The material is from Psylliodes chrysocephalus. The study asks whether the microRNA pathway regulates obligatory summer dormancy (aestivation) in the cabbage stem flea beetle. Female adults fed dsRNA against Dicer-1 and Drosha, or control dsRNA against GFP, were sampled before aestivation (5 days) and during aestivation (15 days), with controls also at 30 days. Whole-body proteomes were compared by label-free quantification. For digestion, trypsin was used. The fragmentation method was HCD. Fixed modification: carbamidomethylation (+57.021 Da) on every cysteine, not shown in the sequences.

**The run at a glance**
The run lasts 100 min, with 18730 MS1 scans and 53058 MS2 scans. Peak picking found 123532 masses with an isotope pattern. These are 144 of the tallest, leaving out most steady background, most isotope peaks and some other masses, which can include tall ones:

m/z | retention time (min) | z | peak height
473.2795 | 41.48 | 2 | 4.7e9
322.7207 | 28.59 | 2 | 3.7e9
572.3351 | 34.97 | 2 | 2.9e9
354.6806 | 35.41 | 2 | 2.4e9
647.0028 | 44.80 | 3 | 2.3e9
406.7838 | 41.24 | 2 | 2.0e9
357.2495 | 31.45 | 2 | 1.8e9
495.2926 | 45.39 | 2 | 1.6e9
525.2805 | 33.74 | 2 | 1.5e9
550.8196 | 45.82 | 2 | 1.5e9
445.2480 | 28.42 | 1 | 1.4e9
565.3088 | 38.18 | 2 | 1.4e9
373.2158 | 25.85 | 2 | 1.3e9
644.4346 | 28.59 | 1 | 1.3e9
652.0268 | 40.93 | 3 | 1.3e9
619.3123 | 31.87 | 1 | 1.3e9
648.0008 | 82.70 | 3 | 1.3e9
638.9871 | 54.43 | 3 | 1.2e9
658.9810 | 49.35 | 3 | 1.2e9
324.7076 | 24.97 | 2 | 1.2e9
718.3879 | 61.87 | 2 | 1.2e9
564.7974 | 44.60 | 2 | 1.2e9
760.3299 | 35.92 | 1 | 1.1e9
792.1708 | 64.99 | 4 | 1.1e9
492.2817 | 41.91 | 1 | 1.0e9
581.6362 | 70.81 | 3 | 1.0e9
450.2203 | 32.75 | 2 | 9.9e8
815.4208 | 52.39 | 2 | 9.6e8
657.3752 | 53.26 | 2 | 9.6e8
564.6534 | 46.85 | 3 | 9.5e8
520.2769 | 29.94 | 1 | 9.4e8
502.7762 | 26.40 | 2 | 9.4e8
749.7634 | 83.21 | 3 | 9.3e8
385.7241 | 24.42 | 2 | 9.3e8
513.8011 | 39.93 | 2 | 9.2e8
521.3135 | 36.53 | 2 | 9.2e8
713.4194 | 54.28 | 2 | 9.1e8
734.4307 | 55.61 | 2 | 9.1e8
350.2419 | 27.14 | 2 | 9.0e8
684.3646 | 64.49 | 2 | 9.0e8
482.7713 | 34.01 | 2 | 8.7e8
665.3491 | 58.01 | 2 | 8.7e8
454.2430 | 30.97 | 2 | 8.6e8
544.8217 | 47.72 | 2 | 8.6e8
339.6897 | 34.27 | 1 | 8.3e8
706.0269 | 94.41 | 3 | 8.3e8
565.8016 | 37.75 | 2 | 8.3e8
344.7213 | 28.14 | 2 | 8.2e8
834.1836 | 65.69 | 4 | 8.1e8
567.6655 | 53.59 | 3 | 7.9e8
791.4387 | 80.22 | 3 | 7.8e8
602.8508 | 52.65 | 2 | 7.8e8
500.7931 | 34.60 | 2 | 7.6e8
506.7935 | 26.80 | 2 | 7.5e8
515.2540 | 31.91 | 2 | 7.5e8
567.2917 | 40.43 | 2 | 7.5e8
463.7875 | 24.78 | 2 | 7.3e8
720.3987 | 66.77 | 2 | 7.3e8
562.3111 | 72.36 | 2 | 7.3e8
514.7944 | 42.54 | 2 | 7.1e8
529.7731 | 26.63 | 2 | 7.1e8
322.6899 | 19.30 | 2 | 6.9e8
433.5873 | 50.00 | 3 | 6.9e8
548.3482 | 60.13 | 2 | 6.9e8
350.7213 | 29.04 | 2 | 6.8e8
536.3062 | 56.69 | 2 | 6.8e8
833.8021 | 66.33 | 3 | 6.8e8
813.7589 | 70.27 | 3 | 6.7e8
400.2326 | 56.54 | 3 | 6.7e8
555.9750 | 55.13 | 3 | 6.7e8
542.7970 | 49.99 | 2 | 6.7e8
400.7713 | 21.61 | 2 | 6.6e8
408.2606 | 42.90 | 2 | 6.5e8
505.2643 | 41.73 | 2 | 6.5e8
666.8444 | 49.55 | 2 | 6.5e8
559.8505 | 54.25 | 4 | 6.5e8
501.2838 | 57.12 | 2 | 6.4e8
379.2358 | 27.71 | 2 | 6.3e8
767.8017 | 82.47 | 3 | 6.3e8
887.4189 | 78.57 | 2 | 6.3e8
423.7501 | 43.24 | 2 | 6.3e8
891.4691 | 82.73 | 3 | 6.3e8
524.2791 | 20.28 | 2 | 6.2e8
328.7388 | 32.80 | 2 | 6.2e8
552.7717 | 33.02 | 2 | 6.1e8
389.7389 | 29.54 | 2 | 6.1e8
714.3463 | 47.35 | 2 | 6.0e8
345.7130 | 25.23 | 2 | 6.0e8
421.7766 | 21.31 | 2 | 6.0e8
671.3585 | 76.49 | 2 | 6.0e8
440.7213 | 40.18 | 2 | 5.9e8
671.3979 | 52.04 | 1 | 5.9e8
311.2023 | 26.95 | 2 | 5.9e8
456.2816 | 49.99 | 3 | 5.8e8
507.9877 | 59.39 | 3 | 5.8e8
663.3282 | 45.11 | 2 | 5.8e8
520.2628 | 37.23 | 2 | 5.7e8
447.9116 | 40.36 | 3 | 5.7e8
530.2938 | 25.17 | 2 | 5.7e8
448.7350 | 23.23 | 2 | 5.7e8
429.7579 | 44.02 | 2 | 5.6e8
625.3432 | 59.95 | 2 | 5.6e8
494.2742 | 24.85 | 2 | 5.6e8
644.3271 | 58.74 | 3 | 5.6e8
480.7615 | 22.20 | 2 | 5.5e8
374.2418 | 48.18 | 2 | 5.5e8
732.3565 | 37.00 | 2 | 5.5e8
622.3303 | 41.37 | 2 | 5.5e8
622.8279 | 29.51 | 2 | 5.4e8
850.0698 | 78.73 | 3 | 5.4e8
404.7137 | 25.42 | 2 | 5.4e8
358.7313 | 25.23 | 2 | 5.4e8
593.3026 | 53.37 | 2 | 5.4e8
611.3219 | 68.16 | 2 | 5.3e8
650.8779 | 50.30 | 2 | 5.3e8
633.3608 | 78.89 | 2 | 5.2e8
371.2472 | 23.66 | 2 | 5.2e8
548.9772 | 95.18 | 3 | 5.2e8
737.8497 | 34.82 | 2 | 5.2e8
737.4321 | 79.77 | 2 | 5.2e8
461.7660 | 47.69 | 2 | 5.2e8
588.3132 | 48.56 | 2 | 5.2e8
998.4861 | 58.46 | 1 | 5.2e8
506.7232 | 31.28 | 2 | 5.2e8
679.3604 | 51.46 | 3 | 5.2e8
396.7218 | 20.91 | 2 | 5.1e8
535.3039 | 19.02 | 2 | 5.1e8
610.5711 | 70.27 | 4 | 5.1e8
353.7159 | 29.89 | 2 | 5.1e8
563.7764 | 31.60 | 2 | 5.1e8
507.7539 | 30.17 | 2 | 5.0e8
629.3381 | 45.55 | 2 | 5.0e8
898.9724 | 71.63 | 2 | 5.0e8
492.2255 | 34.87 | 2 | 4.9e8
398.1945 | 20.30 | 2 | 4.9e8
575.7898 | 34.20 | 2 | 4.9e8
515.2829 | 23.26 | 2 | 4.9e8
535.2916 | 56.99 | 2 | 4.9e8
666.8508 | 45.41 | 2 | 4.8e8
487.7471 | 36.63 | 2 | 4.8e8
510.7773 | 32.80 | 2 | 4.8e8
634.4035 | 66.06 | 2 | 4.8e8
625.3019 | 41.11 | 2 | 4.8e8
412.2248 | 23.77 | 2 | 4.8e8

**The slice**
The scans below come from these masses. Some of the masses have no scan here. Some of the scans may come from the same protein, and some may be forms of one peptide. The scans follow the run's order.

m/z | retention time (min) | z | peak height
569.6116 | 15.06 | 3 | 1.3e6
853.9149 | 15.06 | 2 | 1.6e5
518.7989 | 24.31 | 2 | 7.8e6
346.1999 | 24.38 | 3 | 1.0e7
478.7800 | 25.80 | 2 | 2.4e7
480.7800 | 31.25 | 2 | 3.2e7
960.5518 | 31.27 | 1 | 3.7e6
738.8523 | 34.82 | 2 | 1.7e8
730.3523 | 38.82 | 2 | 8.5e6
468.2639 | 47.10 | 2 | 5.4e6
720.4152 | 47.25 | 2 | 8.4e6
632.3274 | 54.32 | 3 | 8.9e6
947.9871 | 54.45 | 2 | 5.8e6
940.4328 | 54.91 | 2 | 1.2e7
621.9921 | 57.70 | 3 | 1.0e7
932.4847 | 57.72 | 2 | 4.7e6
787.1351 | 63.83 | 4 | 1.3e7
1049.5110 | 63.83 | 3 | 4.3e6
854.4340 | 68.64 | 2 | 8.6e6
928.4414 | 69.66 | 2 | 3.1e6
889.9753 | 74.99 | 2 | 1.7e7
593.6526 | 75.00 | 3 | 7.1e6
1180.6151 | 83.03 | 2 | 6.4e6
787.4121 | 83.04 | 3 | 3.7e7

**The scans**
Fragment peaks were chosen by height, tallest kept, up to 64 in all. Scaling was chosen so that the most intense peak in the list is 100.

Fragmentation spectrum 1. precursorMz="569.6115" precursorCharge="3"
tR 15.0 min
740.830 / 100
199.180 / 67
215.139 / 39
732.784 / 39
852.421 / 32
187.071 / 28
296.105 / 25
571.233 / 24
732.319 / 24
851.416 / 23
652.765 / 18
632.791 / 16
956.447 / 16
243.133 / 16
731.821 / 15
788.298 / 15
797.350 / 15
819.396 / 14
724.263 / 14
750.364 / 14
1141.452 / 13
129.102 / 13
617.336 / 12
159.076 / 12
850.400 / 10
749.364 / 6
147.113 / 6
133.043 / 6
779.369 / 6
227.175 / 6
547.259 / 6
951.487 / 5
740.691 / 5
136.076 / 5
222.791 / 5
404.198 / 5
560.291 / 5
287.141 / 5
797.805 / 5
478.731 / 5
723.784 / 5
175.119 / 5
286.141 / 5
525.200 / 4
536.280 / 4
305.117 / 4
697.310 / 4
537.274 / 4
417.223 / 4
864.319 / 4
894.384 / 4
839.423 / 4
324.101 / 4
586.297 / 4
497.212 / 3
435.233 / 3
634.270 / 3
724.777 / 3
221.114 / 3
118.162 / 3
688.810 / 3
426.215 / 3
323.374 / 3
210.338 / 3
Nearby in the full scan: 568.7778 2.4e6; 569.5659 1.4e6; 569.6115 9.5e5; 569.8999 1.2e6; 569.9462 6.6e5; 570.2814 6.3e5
Ions assigned: y1 (175.119); a2 (199.180); b2 (227.175); y3 (417.223); y8 2+ (478.731); y9 2+ (547.259); y5 (617.336); y11 2+ (632.791); y12 2+ (697.310); y13-H2O 2+ (731.821); y13-NH3 2+ (732.319); y13 2+ (740.830); y7 (819.396); y8 (956.447)
Sequence: LISEGNHHSDSINQR
P(correct): 0.99
From: Spectrin alpha chain (PSYICH_LOCUS6512, A0A9P0G8J2)

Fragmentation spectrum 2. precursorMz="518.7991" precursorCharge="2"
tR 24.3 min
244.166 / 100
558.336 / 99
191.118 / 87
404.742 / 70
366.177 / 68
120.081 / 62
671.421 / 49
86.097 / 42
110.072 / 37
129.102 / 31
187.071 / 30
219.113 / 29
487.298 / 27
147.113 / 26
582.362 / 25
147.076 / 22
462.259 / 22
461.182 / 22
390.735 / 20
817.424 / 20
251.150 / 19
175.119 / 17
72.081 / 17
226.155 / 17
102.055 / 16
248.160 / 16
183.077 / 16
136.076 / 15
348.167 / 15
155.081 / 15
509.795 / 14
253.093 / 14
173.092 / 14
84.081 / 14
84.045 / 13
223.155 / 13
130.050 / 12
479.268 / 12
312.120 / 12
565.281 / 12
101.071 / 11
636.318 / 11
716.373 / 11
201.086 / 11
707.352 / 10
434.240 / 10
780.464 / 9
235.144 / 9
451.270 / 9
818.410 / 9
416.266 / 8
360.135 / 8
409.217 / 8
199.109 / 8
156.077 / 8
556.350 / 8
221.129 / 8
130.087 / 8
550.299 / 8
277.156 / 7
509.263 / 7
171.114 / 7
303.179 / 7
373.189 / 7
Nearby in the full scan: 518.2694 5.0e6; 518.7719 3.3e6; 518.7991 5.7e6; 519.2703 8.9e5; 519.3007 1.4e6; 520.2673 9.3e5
Ions assigned: immonium L/I (86.097); immonium H (110.072); y1 (175.119); y3 (303.179); b3-H2O (348.167); b3 (366.177); y8 2+ (404.742); y4 (416.266); a4 (451.270); y9 2+ (462.259); b4 (479.268); y5 (487.298); precursor-H2O 2+ (509.795); b5 (550.299); y6 (558.336); y7 (671.421)
Sequence: LDHLAALAGR
P(correct): 0.99
From: Spectrin alpha chain (PSYICH_LOCUS6512, A0A9P0G8J2)
Likely also present: EAEAAMWTK, 2+, precursor 518.74. Ions: y1 (147.113); b2 (201.086); y2 (248.160); y3 (434.240); y4 (565.281); y5 (636.318); y6 (707.352)

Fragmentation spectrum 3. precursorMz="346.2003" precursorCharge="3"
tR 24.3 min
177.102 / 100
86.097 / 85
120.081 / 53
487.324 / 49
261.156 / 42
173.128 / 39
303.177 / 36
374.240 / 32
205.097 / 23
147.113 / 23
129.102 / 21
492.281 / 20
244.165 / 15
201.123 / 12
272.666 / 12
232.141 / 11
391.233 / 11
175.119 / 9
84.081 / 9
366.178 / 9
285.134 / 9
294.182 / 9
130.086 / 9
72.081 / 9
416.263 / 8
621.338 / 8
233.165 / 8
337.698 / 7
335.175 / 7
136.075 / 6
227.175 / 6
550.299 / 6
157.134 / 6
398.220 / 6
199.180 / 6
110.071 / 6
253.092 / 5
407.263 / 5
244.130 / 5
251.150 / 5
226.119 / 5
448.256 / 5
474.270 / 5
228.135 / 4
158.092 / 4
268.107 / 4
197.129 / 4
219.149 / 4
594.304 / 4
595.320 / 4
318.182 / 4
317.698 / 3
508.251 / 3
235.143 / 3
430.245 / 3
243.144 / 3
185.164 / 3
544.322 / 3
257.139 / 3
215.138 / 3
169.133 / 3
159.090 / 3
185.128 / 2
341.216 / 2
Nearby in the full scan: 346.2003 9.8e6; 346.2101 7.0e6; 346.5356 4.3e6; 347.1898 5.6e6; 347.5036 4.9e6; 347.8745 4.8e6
The same neutral mass as scan 2, at another charge and at about the same time. Shared peaks include scan 2's b3, b5, y1, y3 and y4.
Ions assigned: immonium L/I (86.097); immonium H (110.071); y1-NH3 (158.092); y1 (175.119); a2 (201.123); y2 (232.141); y3 (303.177); b3 (366.178); y4 (416.263); b5 (550.299); b6 (621.338)
Sequence: LDHLAALAGR
P(correct): 0.99
From: Spectrin alpha chain (PSYICH_LOCUS6512, A0A9P0G8J2)

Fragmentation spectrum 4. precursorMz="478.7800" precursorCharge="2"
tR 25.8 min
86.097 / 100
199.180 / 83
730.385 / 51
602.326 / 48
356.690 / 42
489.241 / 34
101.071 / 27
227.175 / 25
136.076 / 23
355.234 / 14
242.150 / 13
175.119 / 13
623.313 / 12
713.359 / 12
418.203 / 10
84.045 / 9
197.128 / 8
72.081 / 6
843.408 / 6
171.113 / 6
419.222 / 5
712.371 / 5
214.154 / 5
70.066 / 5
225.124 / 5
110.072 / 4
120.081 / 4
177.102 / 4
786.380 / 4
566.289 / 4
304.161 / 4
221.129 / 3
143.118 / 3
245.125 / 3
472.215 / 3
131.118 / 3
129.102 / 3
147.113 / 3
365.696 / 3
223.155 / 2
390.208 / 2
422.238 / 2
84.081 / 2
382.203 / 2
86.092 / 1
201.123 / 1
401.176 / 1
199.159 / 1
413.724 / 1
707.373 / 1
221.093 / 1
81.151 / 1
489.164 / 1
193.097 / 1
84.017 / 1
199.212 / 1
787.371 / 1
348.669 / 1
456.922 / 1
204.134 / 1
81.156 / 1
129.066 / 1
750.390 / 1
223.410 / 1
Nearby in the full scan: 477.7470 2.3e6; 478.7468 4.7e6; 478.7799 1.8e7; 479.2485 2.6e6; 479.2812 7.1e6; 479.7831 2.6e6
Ions assigned: immonium E-H2O (84.045); immonium L/I (86.097); immonium Q (101.071); y1 (175.119); a2 (199.180); int LQ-CO (214.154); b2 (227.175); int LQ (242.150); y4 2+ (245.125); y2 (304.161); b3 (355.234); y6-H2O 2+ (356.690); y6 2+ (365.696); y3-NH3 (401.176); y7-NH3 2+ (413.724); y3 (418.203); y7 2+ (422.238); y4-NH3 (472.215); y4 (489.241); y5 (602.326); y6-H2O (712.371); y6-NH3 (713.359); y6 (730.385)
Sequence: LLQLANER
P(correct): 0.99
From: Spectrin alpha chain (PSYICH_LOCUS6512, A0A9P0G8J2)

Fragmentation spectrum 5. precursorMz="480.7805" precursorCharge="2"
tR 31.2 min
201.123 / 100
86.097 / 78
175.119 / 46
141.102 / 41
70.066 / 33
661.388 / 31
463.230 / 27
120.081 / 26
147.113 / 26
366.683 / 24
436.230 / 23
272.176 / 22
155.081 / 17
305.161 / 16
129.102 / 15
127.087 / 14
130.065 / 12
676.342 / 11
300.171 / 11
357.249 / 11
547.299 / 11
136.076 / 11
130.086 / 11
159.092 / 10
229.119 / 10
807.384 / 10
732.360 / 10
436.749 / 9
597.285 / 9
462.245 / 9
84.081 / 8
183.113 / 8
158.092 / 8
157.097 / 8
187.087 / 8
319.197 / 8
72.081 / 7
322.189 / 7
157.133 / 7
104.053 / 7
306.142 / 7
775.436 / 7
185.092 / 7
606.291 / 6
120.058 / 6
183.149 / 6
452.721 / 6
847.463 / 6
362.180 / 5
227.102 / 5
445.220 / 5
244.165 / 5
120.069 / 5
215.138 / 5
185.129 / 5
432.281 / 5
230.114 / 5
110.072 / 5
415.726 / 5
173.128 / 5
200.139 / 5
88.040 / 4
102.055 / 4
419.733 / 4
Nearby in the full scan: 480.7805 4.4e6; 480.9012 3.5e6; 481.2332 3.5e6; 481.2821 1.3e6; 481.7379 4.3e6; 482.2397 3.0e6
Ions assigned: immonium K-NH3 (84.081); immonium L/I (86.097); y1-H2O (129.102); y1-NH3 (130.086); y1 (147.113); immonium W (159.092); y2-H2O (200.139); y2-NH3 (201.123); a2 (272.176); b2 (300.171); y3 (319.197); y6-H2O 2+ (322.189); y7-NH3 2+ (415.726); y4 (432.281); y6 (661.388); y7 (847.463)
Sequence: LWTQLTAK
P(correct): 0.98
From: Spectrin alpha chain (PSYICH_LOCUS6512, A0A9P0G8J2)

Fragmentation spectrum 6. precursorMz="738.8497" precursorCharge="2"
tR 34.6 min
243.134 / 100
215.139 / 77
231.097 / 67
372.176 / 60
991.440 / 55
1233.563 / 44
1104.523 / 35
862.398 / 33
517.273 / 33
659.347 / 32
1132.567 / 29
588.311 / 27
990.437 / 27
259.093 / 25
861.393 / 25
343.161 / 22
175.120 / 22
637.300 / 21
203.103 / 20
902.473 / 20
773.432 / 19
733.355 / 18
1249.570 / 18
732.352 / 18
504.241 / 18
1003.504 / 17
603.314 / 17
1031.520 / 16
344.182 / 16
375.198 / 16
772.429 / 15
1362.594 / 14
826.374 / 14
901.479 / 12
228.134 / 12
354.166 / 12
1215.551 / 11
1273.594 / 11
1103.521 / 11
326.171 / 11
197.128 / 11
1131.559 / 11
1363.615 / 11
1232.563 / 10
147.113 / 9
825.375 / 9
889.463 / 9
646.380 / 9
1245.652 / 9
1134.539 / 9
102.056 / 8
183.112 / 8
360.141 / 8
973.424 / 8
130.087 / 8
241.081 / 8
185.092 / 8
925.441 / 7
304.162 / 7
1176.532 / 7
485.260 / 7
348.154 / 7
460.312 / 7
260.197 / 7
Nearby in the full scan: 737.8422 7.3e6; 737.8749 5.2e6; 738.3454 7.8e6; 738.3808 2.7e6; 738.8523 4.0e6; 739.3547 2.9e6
Ions assigned: y1-NH3 (130.087); y1 (147.113); b2 (228.134); y2 (260.197); b3 (343.161); y4 (460.312); y6 (646.380); y8 (889.463); y9 (1003.504); y10 (1134.539); y11 (1249.570); y12 (1363.615)
Sequence: INDMNDQADSLIK
P(correct): 0.90
From: Spectrin alpha chain (PSYICH_LOCUS6512, A0A9P0G8J2)
Likely also present: TEITEELAAPTGSR, 2+, precursor 737.88. Ions: y1 (175.120); b2 (231.097); b3 (344.182); y5 (517.273); y6 (588.311); y7 (659.347); y8 (772.429); y11 (1131.559)

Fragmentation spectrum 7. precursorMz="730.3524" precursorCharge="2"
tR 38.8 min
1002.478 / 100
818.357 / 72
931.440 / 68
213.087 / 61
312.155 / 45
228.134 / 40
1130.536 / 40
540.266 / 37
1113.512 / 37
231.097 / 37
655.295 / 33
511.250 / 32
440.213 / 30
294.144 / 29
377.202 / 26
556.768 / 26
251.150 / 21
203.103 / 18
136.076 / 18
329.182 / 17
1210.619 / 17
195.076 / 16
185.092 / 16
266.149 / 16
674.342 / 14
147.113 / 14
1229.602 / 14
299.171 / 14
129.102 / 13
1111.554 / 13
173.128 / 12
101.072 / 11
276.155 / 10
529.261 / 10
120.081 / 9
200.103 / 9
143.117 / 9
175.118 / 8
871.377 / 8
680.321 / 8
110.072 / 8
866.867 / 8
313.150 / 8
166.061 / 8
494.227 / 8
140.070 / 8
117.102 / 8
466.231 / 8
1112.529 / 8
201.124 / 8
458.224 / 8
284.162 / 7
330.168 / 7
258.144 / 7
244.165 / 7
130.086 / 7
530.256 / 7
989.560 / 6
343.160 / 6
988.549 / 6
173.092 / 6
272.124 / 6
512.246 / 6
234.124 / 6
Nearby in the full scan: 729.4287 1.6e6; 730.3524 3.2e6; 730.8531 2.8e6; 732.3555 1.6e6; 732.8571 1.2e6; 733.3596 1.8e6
Ions assigned: immonium Q (101.072); y1-H2O (129.102); y1-NH3 (130.086); immonium Y (136.076); y1 (147.113); int TV-CO (173.128); int QA (200.103); int TV (201.124); a2 (203.103); b2-H2O (213.087); int VQ (228.134); b2 (231.097); y2-H2O (258.144); y2 (276.155); int VQA (299.171); b3-H2O (312.155); int TVQ (329.182); b3 (330.168); y3 (377.202); b4-H2O (440.213); b4 (458.224); b5-H2O (511.250); b5 (529.261); y4 (540.266); y9-H2O 2+ (556.768); y5 (655.295); y6 (818.357); y7 (931.440); y8 (1002.478); y9-H2O (1112.529); y9-NH3 (1113.512); y9 (1130.536); y10 (1229.602)
Sequence: ETVQALYDYTEK
P(correct): 0.99
From: Spectrin alpha chain (PSYICH_LOCUS6512, A0A9P0G8J2)

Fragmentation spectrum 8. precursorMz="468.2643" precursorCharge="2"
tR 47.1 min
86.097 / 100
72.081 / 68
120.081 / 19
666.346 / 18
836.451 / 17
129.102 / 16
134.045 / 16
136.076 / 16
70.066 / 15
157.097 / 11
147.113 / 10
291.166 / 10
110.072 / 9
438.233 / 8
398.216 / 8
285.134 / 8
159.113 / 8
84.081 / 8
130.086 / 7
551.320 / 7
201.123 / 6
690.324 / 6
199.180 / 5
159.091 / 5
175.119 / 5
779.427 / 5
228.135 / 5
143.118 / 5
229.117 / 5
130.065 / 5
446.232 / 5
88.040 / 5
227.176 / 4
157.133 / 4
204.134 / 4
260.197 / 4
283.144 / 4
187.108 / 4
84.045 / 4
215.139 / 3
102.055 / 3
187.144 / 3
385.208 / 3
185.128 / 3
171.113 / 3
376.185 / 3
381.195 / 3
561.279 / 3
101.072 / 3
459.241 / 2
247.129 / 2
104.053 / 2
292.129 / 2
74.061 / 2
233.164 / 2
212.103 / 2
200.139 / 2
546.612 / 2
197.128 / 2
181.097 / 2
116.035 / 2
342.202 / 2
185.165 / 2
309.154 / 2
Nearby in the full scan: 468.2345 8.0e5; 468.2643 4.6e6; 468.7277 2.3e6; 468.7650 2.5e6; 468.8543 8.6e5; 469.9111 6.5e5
Ions assigned: immonium V (72.081); immonium Q-NH3 (84.045); immonium K-NH3 (84.081); immonium L/I (86.097); immonium D (88.040); immonium Q (101.072); a2 (129.102); y1-NH3 (130.086); immonium Y (136.076); y1 (147.113); b2 (157.097); int DI-CO (201.123); int DI (229.117); y2 (260.197); int QY (292.129); b4 (385.208); y4 (551.320); y6 (779.427); y7 (836.451)
Sequence: VGDIQYLK
P(correct): 0.65
From: Uncharacterized protein (PSYICH_LOCUS14407, A0A9P0DAF2), if the peptide is right

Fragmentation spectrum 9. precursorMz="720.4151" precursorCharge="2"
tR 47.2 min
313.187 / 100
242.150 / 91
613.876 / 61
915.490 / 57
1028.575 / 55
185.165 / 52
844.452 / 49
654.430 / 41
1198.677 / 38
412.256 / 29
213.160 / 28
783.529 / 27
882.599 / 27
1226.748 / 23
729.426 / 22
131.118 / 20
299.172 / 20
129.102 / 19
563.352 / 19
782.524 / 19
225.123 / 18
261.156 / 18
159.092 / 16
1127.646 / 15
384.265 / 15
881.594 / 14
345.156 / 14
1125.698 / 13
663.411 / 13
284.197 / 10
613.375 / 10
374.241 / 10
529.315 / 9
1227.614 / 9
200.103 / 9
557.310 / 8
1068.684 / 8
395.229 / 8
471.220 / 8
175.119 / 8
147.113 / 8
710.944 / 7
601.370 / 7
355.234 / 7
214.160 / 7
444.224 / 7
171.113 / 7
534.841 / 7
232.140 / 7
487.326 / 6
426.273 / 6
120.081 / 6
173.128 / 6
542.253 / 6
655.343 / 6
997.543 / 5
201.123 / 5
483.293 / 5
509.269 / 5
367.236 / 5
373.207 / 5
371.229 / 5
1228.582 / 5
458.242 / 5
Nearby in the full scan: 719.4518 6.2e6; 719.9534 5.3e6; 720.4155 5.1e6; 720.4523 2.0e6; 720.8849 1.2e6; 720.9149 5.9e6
Ions assigned: y1-H2O (129.102); y1 (147.113); int AV (171.113); int VL-CO (185.165); int QA (200.103); int VL (213.160); b2-NH3 (225.123); b2 (242.150); y2 (261.156); int AVL (284.197); int QAV (299.172); b3 (313.187); int AVLA (355.234); y3 (374.241); b4-NH3 (395.229); b4 (412.256); y4 (487.326); y5 (601.370); y7 (729.426); y8 (844.452); y9 (915.490); y10 (1028.575); y11 (1127.646); y12 (1198.677)
Sequence: IQAVLAN[Deamidated]GANLINK
P(correct): 0.99
From: Spectrin alpha chain (PSYICH_LOCUS6512, A0A9P0G8J2)

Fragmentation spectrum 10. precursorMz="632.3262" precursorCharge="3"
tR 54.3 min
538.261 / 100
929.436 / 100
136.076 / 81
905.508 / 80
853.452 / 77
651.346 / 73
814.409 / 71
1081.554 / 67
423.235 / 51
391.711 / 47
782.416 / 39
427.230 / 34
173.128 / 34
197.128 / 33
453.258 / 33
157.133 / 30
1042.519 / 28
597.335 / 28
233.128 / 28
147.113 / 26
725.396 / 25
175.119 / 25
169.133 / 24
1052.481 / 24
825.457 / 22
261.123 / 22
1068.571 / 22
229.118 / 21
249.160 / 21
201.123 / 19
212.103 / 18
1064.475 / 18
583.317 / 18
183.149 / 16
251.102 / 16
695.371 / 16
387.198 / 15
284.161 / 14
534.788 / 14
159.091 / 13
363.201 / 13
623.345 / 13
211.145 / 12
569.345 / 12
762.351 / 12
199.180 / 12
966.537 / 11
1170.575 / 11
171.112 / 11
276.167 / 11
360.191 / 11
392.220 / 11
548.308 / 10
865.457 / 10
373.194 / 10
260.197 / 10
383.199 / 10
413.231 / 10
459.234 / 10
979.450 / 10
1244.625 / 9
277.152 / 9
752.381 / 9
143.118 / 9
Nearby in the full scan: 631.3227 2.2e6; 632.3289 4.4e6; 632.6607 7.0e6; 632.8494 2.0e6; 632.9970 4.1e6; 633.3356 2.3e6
Ions assigned: immonium Y (136.076); y1 (175.119); int PI-CO (183.149); int LD-CO (201.123); int PI (211.145); int LD (229.118); int YI-CO (249.160); y4-NH3 2+ (261.123); y2 (276.167); int YI (277.152); b6 2+ (363.201); b7-NH3 2+ (383.199); b3 (387.198); b7 2+ (391.711); y3 (423.235); b8 2+ (427.230); y4 (538.261); b5 (597.335); y5 (651.346); b6 (725.396); b7 (782.416); y6 (814.409); a8 (825.457); b8 (853.452); y7 (929.436); b9 (966.537); y8 (1042.519); b10 (1081.554); y10 (1170.575); b11 (1244.625)
Sequence: TERPIQGALDYIDFTR
P(correct): 0.99
From: Spectrin alpha chain (PSYICH_LOCUS6512, A0A9P0G8J2)

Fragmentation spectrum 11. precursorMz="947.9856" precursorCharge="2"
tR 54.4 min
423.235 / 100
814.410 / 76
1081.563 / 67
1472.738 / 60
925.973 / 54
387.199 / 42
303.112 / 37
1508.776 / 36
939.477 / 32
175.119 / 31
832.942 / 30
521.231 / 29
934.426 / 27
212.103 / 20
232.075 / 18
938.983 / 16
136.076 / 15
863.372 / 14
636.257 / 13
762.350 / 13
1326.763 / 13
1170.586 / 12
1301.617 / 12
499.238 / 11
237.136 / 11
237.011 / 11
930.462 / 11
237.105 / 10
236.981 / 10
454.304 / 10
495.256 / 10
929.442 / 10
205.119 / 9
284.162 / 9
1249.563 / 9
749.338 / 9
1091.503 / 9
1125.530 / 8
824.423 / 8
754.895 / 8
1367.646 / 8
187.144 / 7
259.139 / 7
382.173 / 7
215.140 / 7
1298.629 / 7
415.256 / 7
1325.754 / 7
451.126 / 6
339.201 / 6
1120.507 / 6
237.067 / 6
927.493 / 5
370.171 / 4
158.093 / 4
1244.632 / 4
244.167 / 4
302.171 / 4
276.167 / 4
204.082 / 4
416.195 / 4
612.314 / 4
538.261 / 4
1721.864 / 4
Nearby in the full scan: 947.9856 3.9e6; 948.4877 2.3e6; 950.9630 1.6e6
Same neutral mass as scan 10, at another charge and at about the same time. The peaks in common include that scan's b11, y1, y2, y3, y4, y6, y7 and y10.
Ions assigned: immonium Y (136.076); y1-NH3 (158.093); y1 (175.119); y2-NH3 (259.139); y2 (276.167); int PIQ (339.201); b3-NH3 (370.171); b3 (387.199); y3 (423.235); y4-NH3 (521.231); y4 (538.261); y13 2+ (754.895); y6 (814.410); y14-NH3 2+ (824.423); y14 2+ (832.942); y7 (929.442); precursor-H2O 2+ (938.983); precursor-NH3 2+ (939.477); b10 (1081.563); y10 (1170.586); b11 (1244.632); y11 (1298.629); b13 (1472.738); y13 (1508.776)
Sequence: TERPIQGALDYIDFTR
P(correct): 0.99
From: Spectrin alpha chain (PSYICH_LOCUS6512, A0A9P0G8J2)

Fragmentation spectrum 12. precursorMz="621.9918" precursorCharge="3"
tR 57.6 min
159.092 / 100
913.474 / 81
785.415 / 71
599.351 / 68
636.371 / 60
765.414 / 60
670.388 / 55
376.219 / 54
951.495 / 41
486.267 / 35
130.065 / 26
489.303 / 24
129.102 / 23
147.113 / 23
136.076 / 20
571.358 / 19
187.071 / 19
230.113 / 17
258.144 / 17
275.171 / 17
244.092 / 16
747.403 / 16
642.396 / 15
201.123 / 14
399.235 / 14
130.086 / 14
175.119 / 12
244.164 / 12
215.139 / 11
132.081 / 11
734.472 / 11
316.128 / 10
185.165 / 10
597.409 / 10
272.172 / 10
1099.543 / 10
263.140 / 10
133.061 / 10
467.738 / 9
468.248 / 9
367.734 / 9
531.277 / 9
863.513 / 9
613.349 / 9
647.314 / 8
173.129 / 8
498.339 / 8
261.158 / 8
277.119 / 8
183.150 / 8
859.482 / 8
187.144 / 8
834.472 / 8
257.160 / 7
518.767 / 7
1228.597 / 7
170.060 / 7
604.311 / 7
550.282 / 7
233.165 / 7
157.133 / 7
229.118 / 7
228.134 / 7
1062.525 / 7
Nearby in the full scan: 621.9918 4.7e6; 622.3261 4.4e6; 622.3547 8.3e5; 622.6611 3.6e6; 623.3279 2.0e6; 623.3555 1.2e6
Ions assigned: y1-H2O (129.102); y1-NH3 (130.086); y1 (147.113); immonium W (159.092); int SI-CO (173.129); int AD (187.071); int LT-CO (187.144); int SI (201.123); int LT (215.139); int TQ (230.113); int FL-CO (233.165); int DQ (244.092); y2-H2O (257.160); y2-NH3 (258.144); int FL (261.158); y2 (275.171); int EF (277.119); int WE (316.128); y3 (376.219); b3 (399.235); y7-NH3 2+ (467.738); b4 (486.267); y4 (489.303); y8-H2O 2+ (531.277); b9 2+ (550.282); a5 (571.358); b5 (599.351); y5 (636.371); a6 (642.396); b6 (670.388); y6-H2O (747.403); y6 (765.414); b7 (785.415); b8 (913.474); y7 (951.495); y8-NH3 (1062.525); b9 (1099.543); b10 (1228.597)
Sequence: RLESIADQWEFLTQK
P(correct): 0.99
From: Spectrin alpha chain (PSYICH_LOCUS6512, A0A9P0G8J2)

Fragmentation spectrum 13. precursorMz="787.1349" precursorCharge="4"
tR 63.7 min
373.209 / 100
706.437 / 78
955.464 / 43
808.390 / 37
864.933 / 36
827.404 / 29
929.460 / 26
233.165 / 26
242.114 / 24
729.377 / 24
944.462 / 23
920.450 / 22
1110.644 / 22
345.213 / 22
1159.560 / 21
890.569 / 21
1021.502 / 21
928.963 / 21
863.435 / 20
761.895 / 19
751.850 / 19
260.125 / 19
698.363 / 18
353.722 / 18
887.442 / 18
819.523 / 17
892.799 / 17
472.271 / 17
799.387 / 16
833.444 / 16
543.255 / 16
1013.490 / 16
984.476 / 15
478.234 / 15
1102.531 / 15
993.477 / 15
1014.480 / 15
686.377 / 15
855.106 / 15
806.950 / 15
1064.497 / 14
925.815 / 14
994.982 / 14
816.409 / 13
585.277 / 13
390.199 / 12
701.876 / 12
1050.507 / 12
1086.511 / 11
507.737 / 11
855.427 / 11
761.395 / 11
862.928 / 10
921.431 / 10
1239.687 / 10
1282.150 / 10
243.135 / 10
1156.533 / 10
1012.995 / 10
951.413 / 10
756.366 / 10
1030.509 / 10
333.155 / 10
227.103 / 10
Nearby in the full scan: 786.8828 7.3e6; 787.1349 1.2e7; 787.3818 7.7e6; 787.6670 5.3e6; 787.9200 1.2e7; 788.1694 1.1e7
Ions assigned: int QFG (333.155); y3 (390.199); b9 2+ (478.234); b10-NH3 2+ (543.255); b6 (585.277); b7 (698.363); y6 (729.377); y13 2+ (751.850); b14-NH3 2+ (756.366); y7-NH3 (799.387); y14 2+ (808.390); y7 (816.409); b8 (827.404); y15 2+ (864.933); y8 (887.442); y16-NH3 2+ (920.450); y16 2+ (928.963); y16 2+ isotope (929.460); b9 (955.464); y17-NH3 2+ (984.476); y18-NH3 2+ (1012.995); y18-NH3 2+ isotope (1013.490); y18 2+ (1021.502); y9 (1050.507); y19-NH3 2+ (1086.511); b10 (1102.531); b11 (1159.560)
Sequence: AGTFHALEQFGQQLLNSNHYASPEIQDK at M+2
P(correct): 0.98
From: Spectrin alpha chain (PSYICH_LOCUS6512, A0A9P0G8J2)

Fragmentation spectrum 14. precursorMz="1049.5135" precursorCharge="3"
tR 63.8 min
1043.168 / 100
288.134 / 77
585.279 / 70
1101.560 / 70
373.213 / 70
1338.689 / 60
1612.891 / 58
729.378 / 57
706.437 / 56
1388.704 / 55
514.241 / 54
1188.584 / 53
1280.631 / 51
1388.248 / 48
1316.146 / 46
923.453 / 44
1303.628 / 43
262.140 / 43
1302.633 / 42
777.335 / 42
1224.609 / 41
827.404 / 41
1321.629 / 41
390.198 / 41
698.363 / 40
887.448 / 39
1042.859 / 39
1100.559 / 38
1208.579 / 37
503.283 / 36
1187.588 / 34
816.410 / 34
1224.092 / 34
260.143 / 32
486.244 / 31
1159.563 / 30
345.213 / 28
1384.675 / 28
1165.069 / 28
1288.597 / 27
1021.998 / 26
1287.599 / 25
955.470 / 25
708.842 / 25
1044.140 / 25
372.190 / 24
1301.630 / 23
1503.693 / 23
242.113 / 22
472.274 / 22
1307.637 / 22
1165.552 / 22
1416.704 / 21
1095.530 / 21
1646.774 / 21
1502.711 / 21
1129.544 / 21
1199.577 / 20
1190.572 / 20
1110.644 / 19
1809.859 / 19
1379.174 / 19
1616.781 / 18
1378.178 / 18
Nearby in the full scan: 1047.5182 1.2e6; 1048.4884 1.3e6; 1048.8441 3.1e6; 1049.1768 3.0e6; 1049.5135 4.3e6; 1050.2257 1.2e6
Ions assigned: y2 (262.140); y3-H2O (372.190); y3 (390.198); y4 (503.283); b5 (514.241); b6 (585.279); b7 (698.363); b13 2+ (708.842); y6 (729.378); y7 (816.410); b8 (827.404); y8 (887.448); b9 (955.470); y18 2+ (1021.998); precursor-H2O 3+ (1042.859); precursor-NH3 3+ (1043.168); y19 2+ (1095.530); b20 2+ (1129.544); b11 (1159.563); b21 2+ (1165.069); y10 (1187.588); y10 isotope (1188.584); b22-H2O 2+ (1199.577); b22 2+ (1208.579); y21 2+ (1224.092); y22 2+ (1280.631); b12 (1288.597); y11 (1301.630); y11 isotope (1302.633); y11 2nd isotope (1303.628); y23-NH3 2+ (1307.637); y23 2+ (1316.146); b24 2+ (1321.629); b25 2+ (1378.178); y24 2+ (1384.675); y13 (1502.711)
Sequence: AGTFHALEQFGQ[Deamidated]QLLNSNHYASPEIQDK at M+2
P(correct): 0.45
Alternative assignments: AGTFHALEQFGQQLLN[Deamidated]SNHYASPEIQDK at M+2 [0.20]; AGTFHALEQFGQQ[Deamidated]LLNSNHYASPEIQDK at M+2 [0.10]; AGTFHALEQFGQQLLNSN[Deamidated]HYASPEIQDK at M+2 [0.10]
From: Spectrin alpha chain (PSYICH_LOCUS6512, A0A9P0G8J2)

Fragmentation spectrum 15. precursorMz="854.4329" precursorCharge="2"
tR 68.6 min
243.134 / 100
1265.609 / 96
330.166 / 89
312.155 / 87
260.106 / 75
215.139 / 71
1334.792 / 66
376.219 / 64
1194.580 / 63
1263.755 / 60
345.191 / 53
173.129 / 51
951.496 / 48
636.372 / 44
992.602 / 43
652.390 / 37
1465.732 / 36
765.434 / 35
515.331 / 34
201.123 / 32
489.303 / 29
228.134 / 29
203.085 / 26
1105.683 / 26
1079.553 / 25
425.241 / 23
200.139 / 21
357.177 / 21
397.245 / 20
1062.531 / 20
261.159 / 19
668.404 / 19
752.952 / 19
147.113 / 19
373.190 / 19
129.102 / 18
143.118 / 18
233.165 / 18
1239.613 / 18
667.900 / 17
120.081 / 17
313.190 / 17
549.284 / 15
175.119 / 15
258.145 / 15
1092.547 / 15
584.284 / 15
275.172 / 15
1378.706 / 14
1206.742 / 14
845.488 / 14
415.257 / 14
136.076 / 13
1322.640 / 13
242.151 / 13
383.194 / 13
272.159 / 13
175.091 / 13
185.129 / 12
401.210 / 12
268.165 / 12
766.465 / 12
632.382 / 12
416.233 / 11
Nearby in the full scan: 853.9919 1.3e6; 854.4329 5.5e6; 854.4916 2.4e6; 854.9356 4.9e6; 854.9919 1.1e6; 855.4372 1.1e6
Relative to scan 12, this peptide measures about 156.10 Da lighter. The peaks in common include scan 12's y1, y2, y3, y4, y5 and y7. Moved by the same mass: scan 12's b3 to 243.134 (b2 here), b4 to 330.166 (b3 here).
Ions assigned: immonium F (120.081); y1-H2O (129.102); y1 (147.113); int SI-CO (173.129); int IA (185.129); int SI (201.123); a2 (215.139); int FL-CO (233.165); b2 (243.134); y2-NH3 (258.145); int FL (261.159); int SIA (272.159); y2 (275.172); b3-H2O (312.155); b3 (330.166); y3 (376.219); b4-H2O (425.241); y4 (489.303); y5 (636.372); y7 (951.496); y8-NH3 (1062.531); y8 (1079.553); y9 (1194.580); y10 (1265.609); y11 (1378.706); y12 (1465.732)
Sequence: LESIADQWEFLTQK
P(correct): 0.99
From: Spectrin alpha chain (PSYICH_LOCUS6512, A0A9P0G8J2)

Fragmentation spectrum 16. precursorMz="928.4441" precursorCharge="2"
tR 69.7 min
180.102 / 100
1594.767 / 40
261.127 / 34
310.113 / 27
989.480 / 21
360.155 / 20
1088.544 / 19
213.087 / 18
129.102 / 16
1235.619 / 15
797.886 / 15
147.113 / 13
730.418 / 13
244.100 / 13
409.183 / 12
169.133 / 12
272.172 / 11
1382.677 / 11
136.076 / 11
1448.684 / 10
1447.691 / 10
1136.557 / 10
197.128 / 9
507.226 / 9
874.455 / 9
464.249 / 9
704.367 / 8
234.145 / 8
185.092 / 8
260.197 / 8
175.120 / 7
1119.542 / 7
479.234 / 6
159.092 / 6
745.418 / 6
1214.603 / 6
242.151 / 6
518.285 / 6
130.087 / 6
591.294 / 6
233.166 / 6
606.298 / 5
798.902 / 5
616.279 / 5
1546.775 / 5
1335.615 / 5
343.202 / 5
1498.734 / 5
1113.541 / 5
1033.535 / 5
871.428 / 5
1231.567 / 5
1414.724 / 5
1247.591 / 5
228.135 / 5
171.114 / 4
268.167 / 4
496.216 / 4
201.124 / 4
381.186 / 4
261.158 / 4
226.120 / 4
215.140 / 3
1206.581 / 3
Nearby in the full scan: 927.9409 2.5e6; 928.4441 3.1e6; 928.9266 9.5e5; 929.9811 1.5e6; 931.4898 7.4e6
Ions assigned: y1-H2O (129.102); y1-NH3 (130.087); immonium Y (136.076); y1 (147.113); y2 (234.145); b3 (310.113); a4 (381.186); b4 (409.183); b5 (496.216); b6-H2O (591.294); b11 2+ (616.279); y9 (1119.542); y10 (1247.591); y12 (1447.691); y12 isotope (1448.684); y13 (1546.775)
Sequence: DGHVSLQEYMAFMISK
P(correct): 0.90
From: Spectrin alpha chain (PSYICH_LOCUS6512, A0A9P0G8J2)
Likely also present: LM[Oxidation]PDFFVDENLEEIK, 2+, precursor 927.95. Ions: y2 (260.197); b2 (261.127); y4 (518.285); y7 (874.455); y8 (989.480); y9 (1088.544); y10 (1235.619); y11 (1382.677); y13 (1594.767)

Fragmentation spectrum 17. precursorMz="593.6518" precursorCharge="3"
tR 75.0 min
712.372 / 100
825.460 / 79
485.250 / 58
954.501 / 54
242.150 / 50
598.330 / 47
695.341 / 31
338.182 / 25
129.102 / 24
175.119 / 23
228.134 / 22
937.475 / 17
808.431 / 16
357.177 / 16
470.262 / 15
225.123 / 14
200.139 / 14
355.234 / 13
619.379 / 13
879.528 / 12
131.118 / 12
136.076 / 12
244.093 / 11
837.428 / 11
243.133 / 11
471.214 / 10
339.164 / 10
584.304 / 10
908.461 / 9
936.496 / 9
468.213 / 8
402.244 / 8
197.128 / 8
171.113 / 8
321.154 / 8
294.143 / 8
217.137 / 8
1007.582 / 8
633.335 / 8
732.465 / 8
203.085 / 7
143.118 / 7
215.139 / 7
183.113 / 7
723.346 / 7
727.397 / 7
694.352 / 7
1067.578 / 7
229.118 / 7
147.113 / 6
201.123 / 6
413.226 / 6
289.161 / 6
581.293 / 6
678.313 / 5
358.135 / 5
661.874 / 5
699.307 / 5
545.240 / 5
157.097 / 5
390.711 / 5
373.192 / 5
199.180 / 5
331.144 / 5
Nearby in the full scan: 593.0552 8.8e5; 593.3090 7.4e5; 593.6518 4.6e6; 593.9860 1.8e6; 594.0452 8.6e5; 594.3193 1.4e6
Ions assigned: immonium Y (136.076); y1 (175.119); int NL-CO (200.139); int LD-CO (201.123); b2-NH3 (225.123); int NL (228.134); int LD (229.118); b2 (242.150); y3 2+ (243.133); int DQ (244.093); y2-NH3 (321.154); y2 (338.182); b3 (355.234); int QLD (357.177); int DQN (358.135); y6 2+ (413.226); b4 (470.262); y3 (485.250); b5-NH3 (581.293); b5 (598.330); b6-H2O (694.352); b6-NH3 (695.341); b6 (712.372); b7-NH3 (808.431); b7 (825.460); b8-H2O (936.496); b8-NH3 (937.475); b8 (954.501); b9 (1067.578)
Sequence: LQLDQNLELNLFYR
P(correct): 0.99
From: Spectrin alpha chain (PSYICH_LOCUS6512, A0A9P0G8J2)

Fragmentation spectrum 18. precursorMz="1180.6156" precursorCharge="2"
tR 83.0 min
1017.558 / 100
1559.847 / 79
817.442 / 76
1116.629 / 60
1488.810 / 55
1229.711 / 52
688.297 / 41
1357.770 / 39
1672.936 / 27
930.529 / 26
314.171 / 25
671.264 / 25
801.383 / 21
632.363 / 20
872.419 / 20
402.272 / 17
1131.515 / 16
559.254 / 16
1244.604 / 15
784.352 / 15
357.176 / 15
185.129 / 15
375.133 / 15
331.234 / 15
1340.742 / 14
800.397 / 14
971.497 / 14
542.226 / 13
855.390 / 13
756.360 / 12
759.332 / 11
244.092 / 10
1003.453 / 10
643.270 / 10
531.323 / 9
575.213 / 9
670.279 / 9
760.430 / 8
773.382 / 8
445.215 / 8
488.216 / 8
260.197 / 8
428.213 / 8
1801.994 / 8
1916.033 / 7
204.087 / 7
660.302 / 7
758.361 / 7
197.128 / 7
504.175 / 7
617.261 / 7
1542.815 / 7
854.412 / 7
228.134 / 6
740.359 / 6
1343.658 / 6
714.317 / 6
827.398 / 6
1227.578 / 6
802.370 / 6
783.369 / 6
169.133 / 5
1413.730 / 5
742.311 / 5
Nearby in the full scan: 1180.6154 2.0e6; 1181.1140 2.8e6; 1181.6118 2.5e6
Ions assigned: b2 (185.129); int NE (244.092); y2 (260.197); b3 (314.171); y3 (331.234); int NEI (357.176); int EMN (375.133); y4 (402.272); int NEIA (428.213); b4 (445.215); int MNEI (488.216); int EMNE (504.175); b5-NH3 (542.226); b5 (559.254); y6 (632.363); a6 (660.302); b6-H2O (670.279); b6-NH3 (671.264); b6 (688.297); y7 (760.430); a7 (773.382); b7-H2O (783.369); b7-NH3 (784.352); b7 (801.383); y8 (817.442); b8-H2O (854.412); b8-NH3 (855.390); b8 (872.419); y9 (930.529); b9 (1003.453); y10 (1017.558); y11 (1116.629); b10 (1131.515); b11-NH3 (1227.578); y12 (1229.711); b11 (1244.604); y13-NH3 (1340.742); b12 (1343.658); y13 (1357.770); y14 (1488.810); y15-NH3 (1542.815); y15 (1559.847); y16 (1672.936); y17 (1801.994); y18 (1916.033)
Sequence: LAEMNEIAMQLVSLGQTEAALK
P(correct): 0.99
From: Spectrin alpha chain (PSYICH_LOCUS6512, A0A9P0G8J2)

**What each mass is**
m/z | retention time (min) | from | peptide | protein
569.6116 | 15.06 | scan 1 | LISEGNHHSDSINQR | Spectrin alpha chain (A0A9P0G8J2)
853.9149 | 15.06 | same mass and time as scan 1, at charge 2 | LISEGNHHSDSINQR | Spectrin alpha chain (A0A9P0G8J2)
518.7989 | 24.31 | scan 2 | LDHLAALAGR | Spectrin alpha chain (A0A9P0G8J2)
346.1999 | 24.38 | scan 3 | LDHLAALAGR | Spectrin alpha chain (A0A9P0G8J2)
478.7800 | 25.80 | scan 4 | LLQLANER | Spectrin alpha chain (A0A9P0G8J2)
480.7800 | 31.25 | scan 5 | LWTQLTAK | Spectrin alpha chain (A0A9P0G8J2)
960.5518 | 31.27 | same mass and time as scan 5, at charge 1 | LWTQLTAK | Spectrin alpha chain (A0A9P0G8J2)
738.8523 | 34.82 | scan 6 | INDMNDQADSLIK | Spectrin alpha chain (A0A9P0G8J2)
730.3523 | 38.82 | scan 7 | ETVQALYDYTEK | Spectrin alpha chain (A0A9P0G8J2)
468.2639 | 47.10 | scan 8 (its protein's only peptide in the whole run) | VGDIQYLK (uncertain) | Uncharacterized protein (A0A9P0DAF2), if the peptide is right (rests on one peptide)
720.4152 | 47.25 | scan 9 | IQAVLAN[Deamidated]GANLINK | Spectrin alpha chain (A0A9P0G8J2)
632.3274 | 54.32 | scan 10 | TERPIQGALDYIDFTR | Spectrin alpha chain (A0A9P0G8J2)
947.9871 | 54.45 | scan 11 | TERPIQGALDYIDFTR | Spectrin alpha chain (A0A9P0G8J2)
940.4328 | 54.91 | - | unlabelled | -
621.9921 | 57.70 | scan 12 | RLESIADQWEFLTQK | Spectrin alpha chain (A0A9P0G8J2)
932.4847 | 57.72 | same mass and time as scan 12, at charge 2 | RLESIADQWEFLTQK | Spectrin alpha chain (A0A9P0G8J2)
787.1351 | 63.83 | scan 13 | AGTFHALEQFGQQLLNSNHYASPEIQDK at M+2 | Spectrin alpha chain (A0A9P0G8J2)
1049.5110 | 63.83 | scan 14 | AGTFHALEQFGQ[Deamidated]QLLNSNHYASPEIQDK at M+2 (uncertain) | Spectrin alpha chain (A0A9P0G8J2)
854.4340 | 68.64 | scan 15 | LESIADQWEFLTQK | Spectrin alpha chain (A0A9P0G8J2)
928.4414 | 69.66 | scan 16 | DGHVSLQEYMAFMISK | Spectrin alpha chain (A0A9P0G8J2)
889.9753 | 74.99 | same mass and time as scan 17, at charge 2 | LQLDQNLELNLFYR | Spectrin alpha chain (A0A9P0G8J2)
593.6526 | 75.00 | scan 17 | LQLDQNLELNLFYR | Spectrin alpha chain (A0A9P0G8J2)
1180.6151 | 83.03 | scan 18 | LAEMNEIAMQLVSLGQTEAALK | Spectrin alpha chain (A0A9P0G8J2)
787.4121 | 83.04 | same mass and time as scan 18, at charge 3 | LAEMNEIAMQLVSLGQTEAALK | Spectrin alpha chain (A0A9P0G8J2)

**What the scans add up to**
- Scans 1, 2, 3, 4, 5, 6, 7, 9, 10, 11, 12, 13, 14, 15, 16, 17 and 18: 14 peptides of Spectrin alpha chain (PSYICH_LOCUS6512, A0A9P0G8J2). These scans cover residues 974-985, 1059-1066, 1130-1151, 1268-1275, 1340-1367, 1387-1400, 1554-1567, 1580-1594, 1662-1674, 1884-1898, 1906-1915, 2325-2340 and 2395-2410 of its 2415 residues.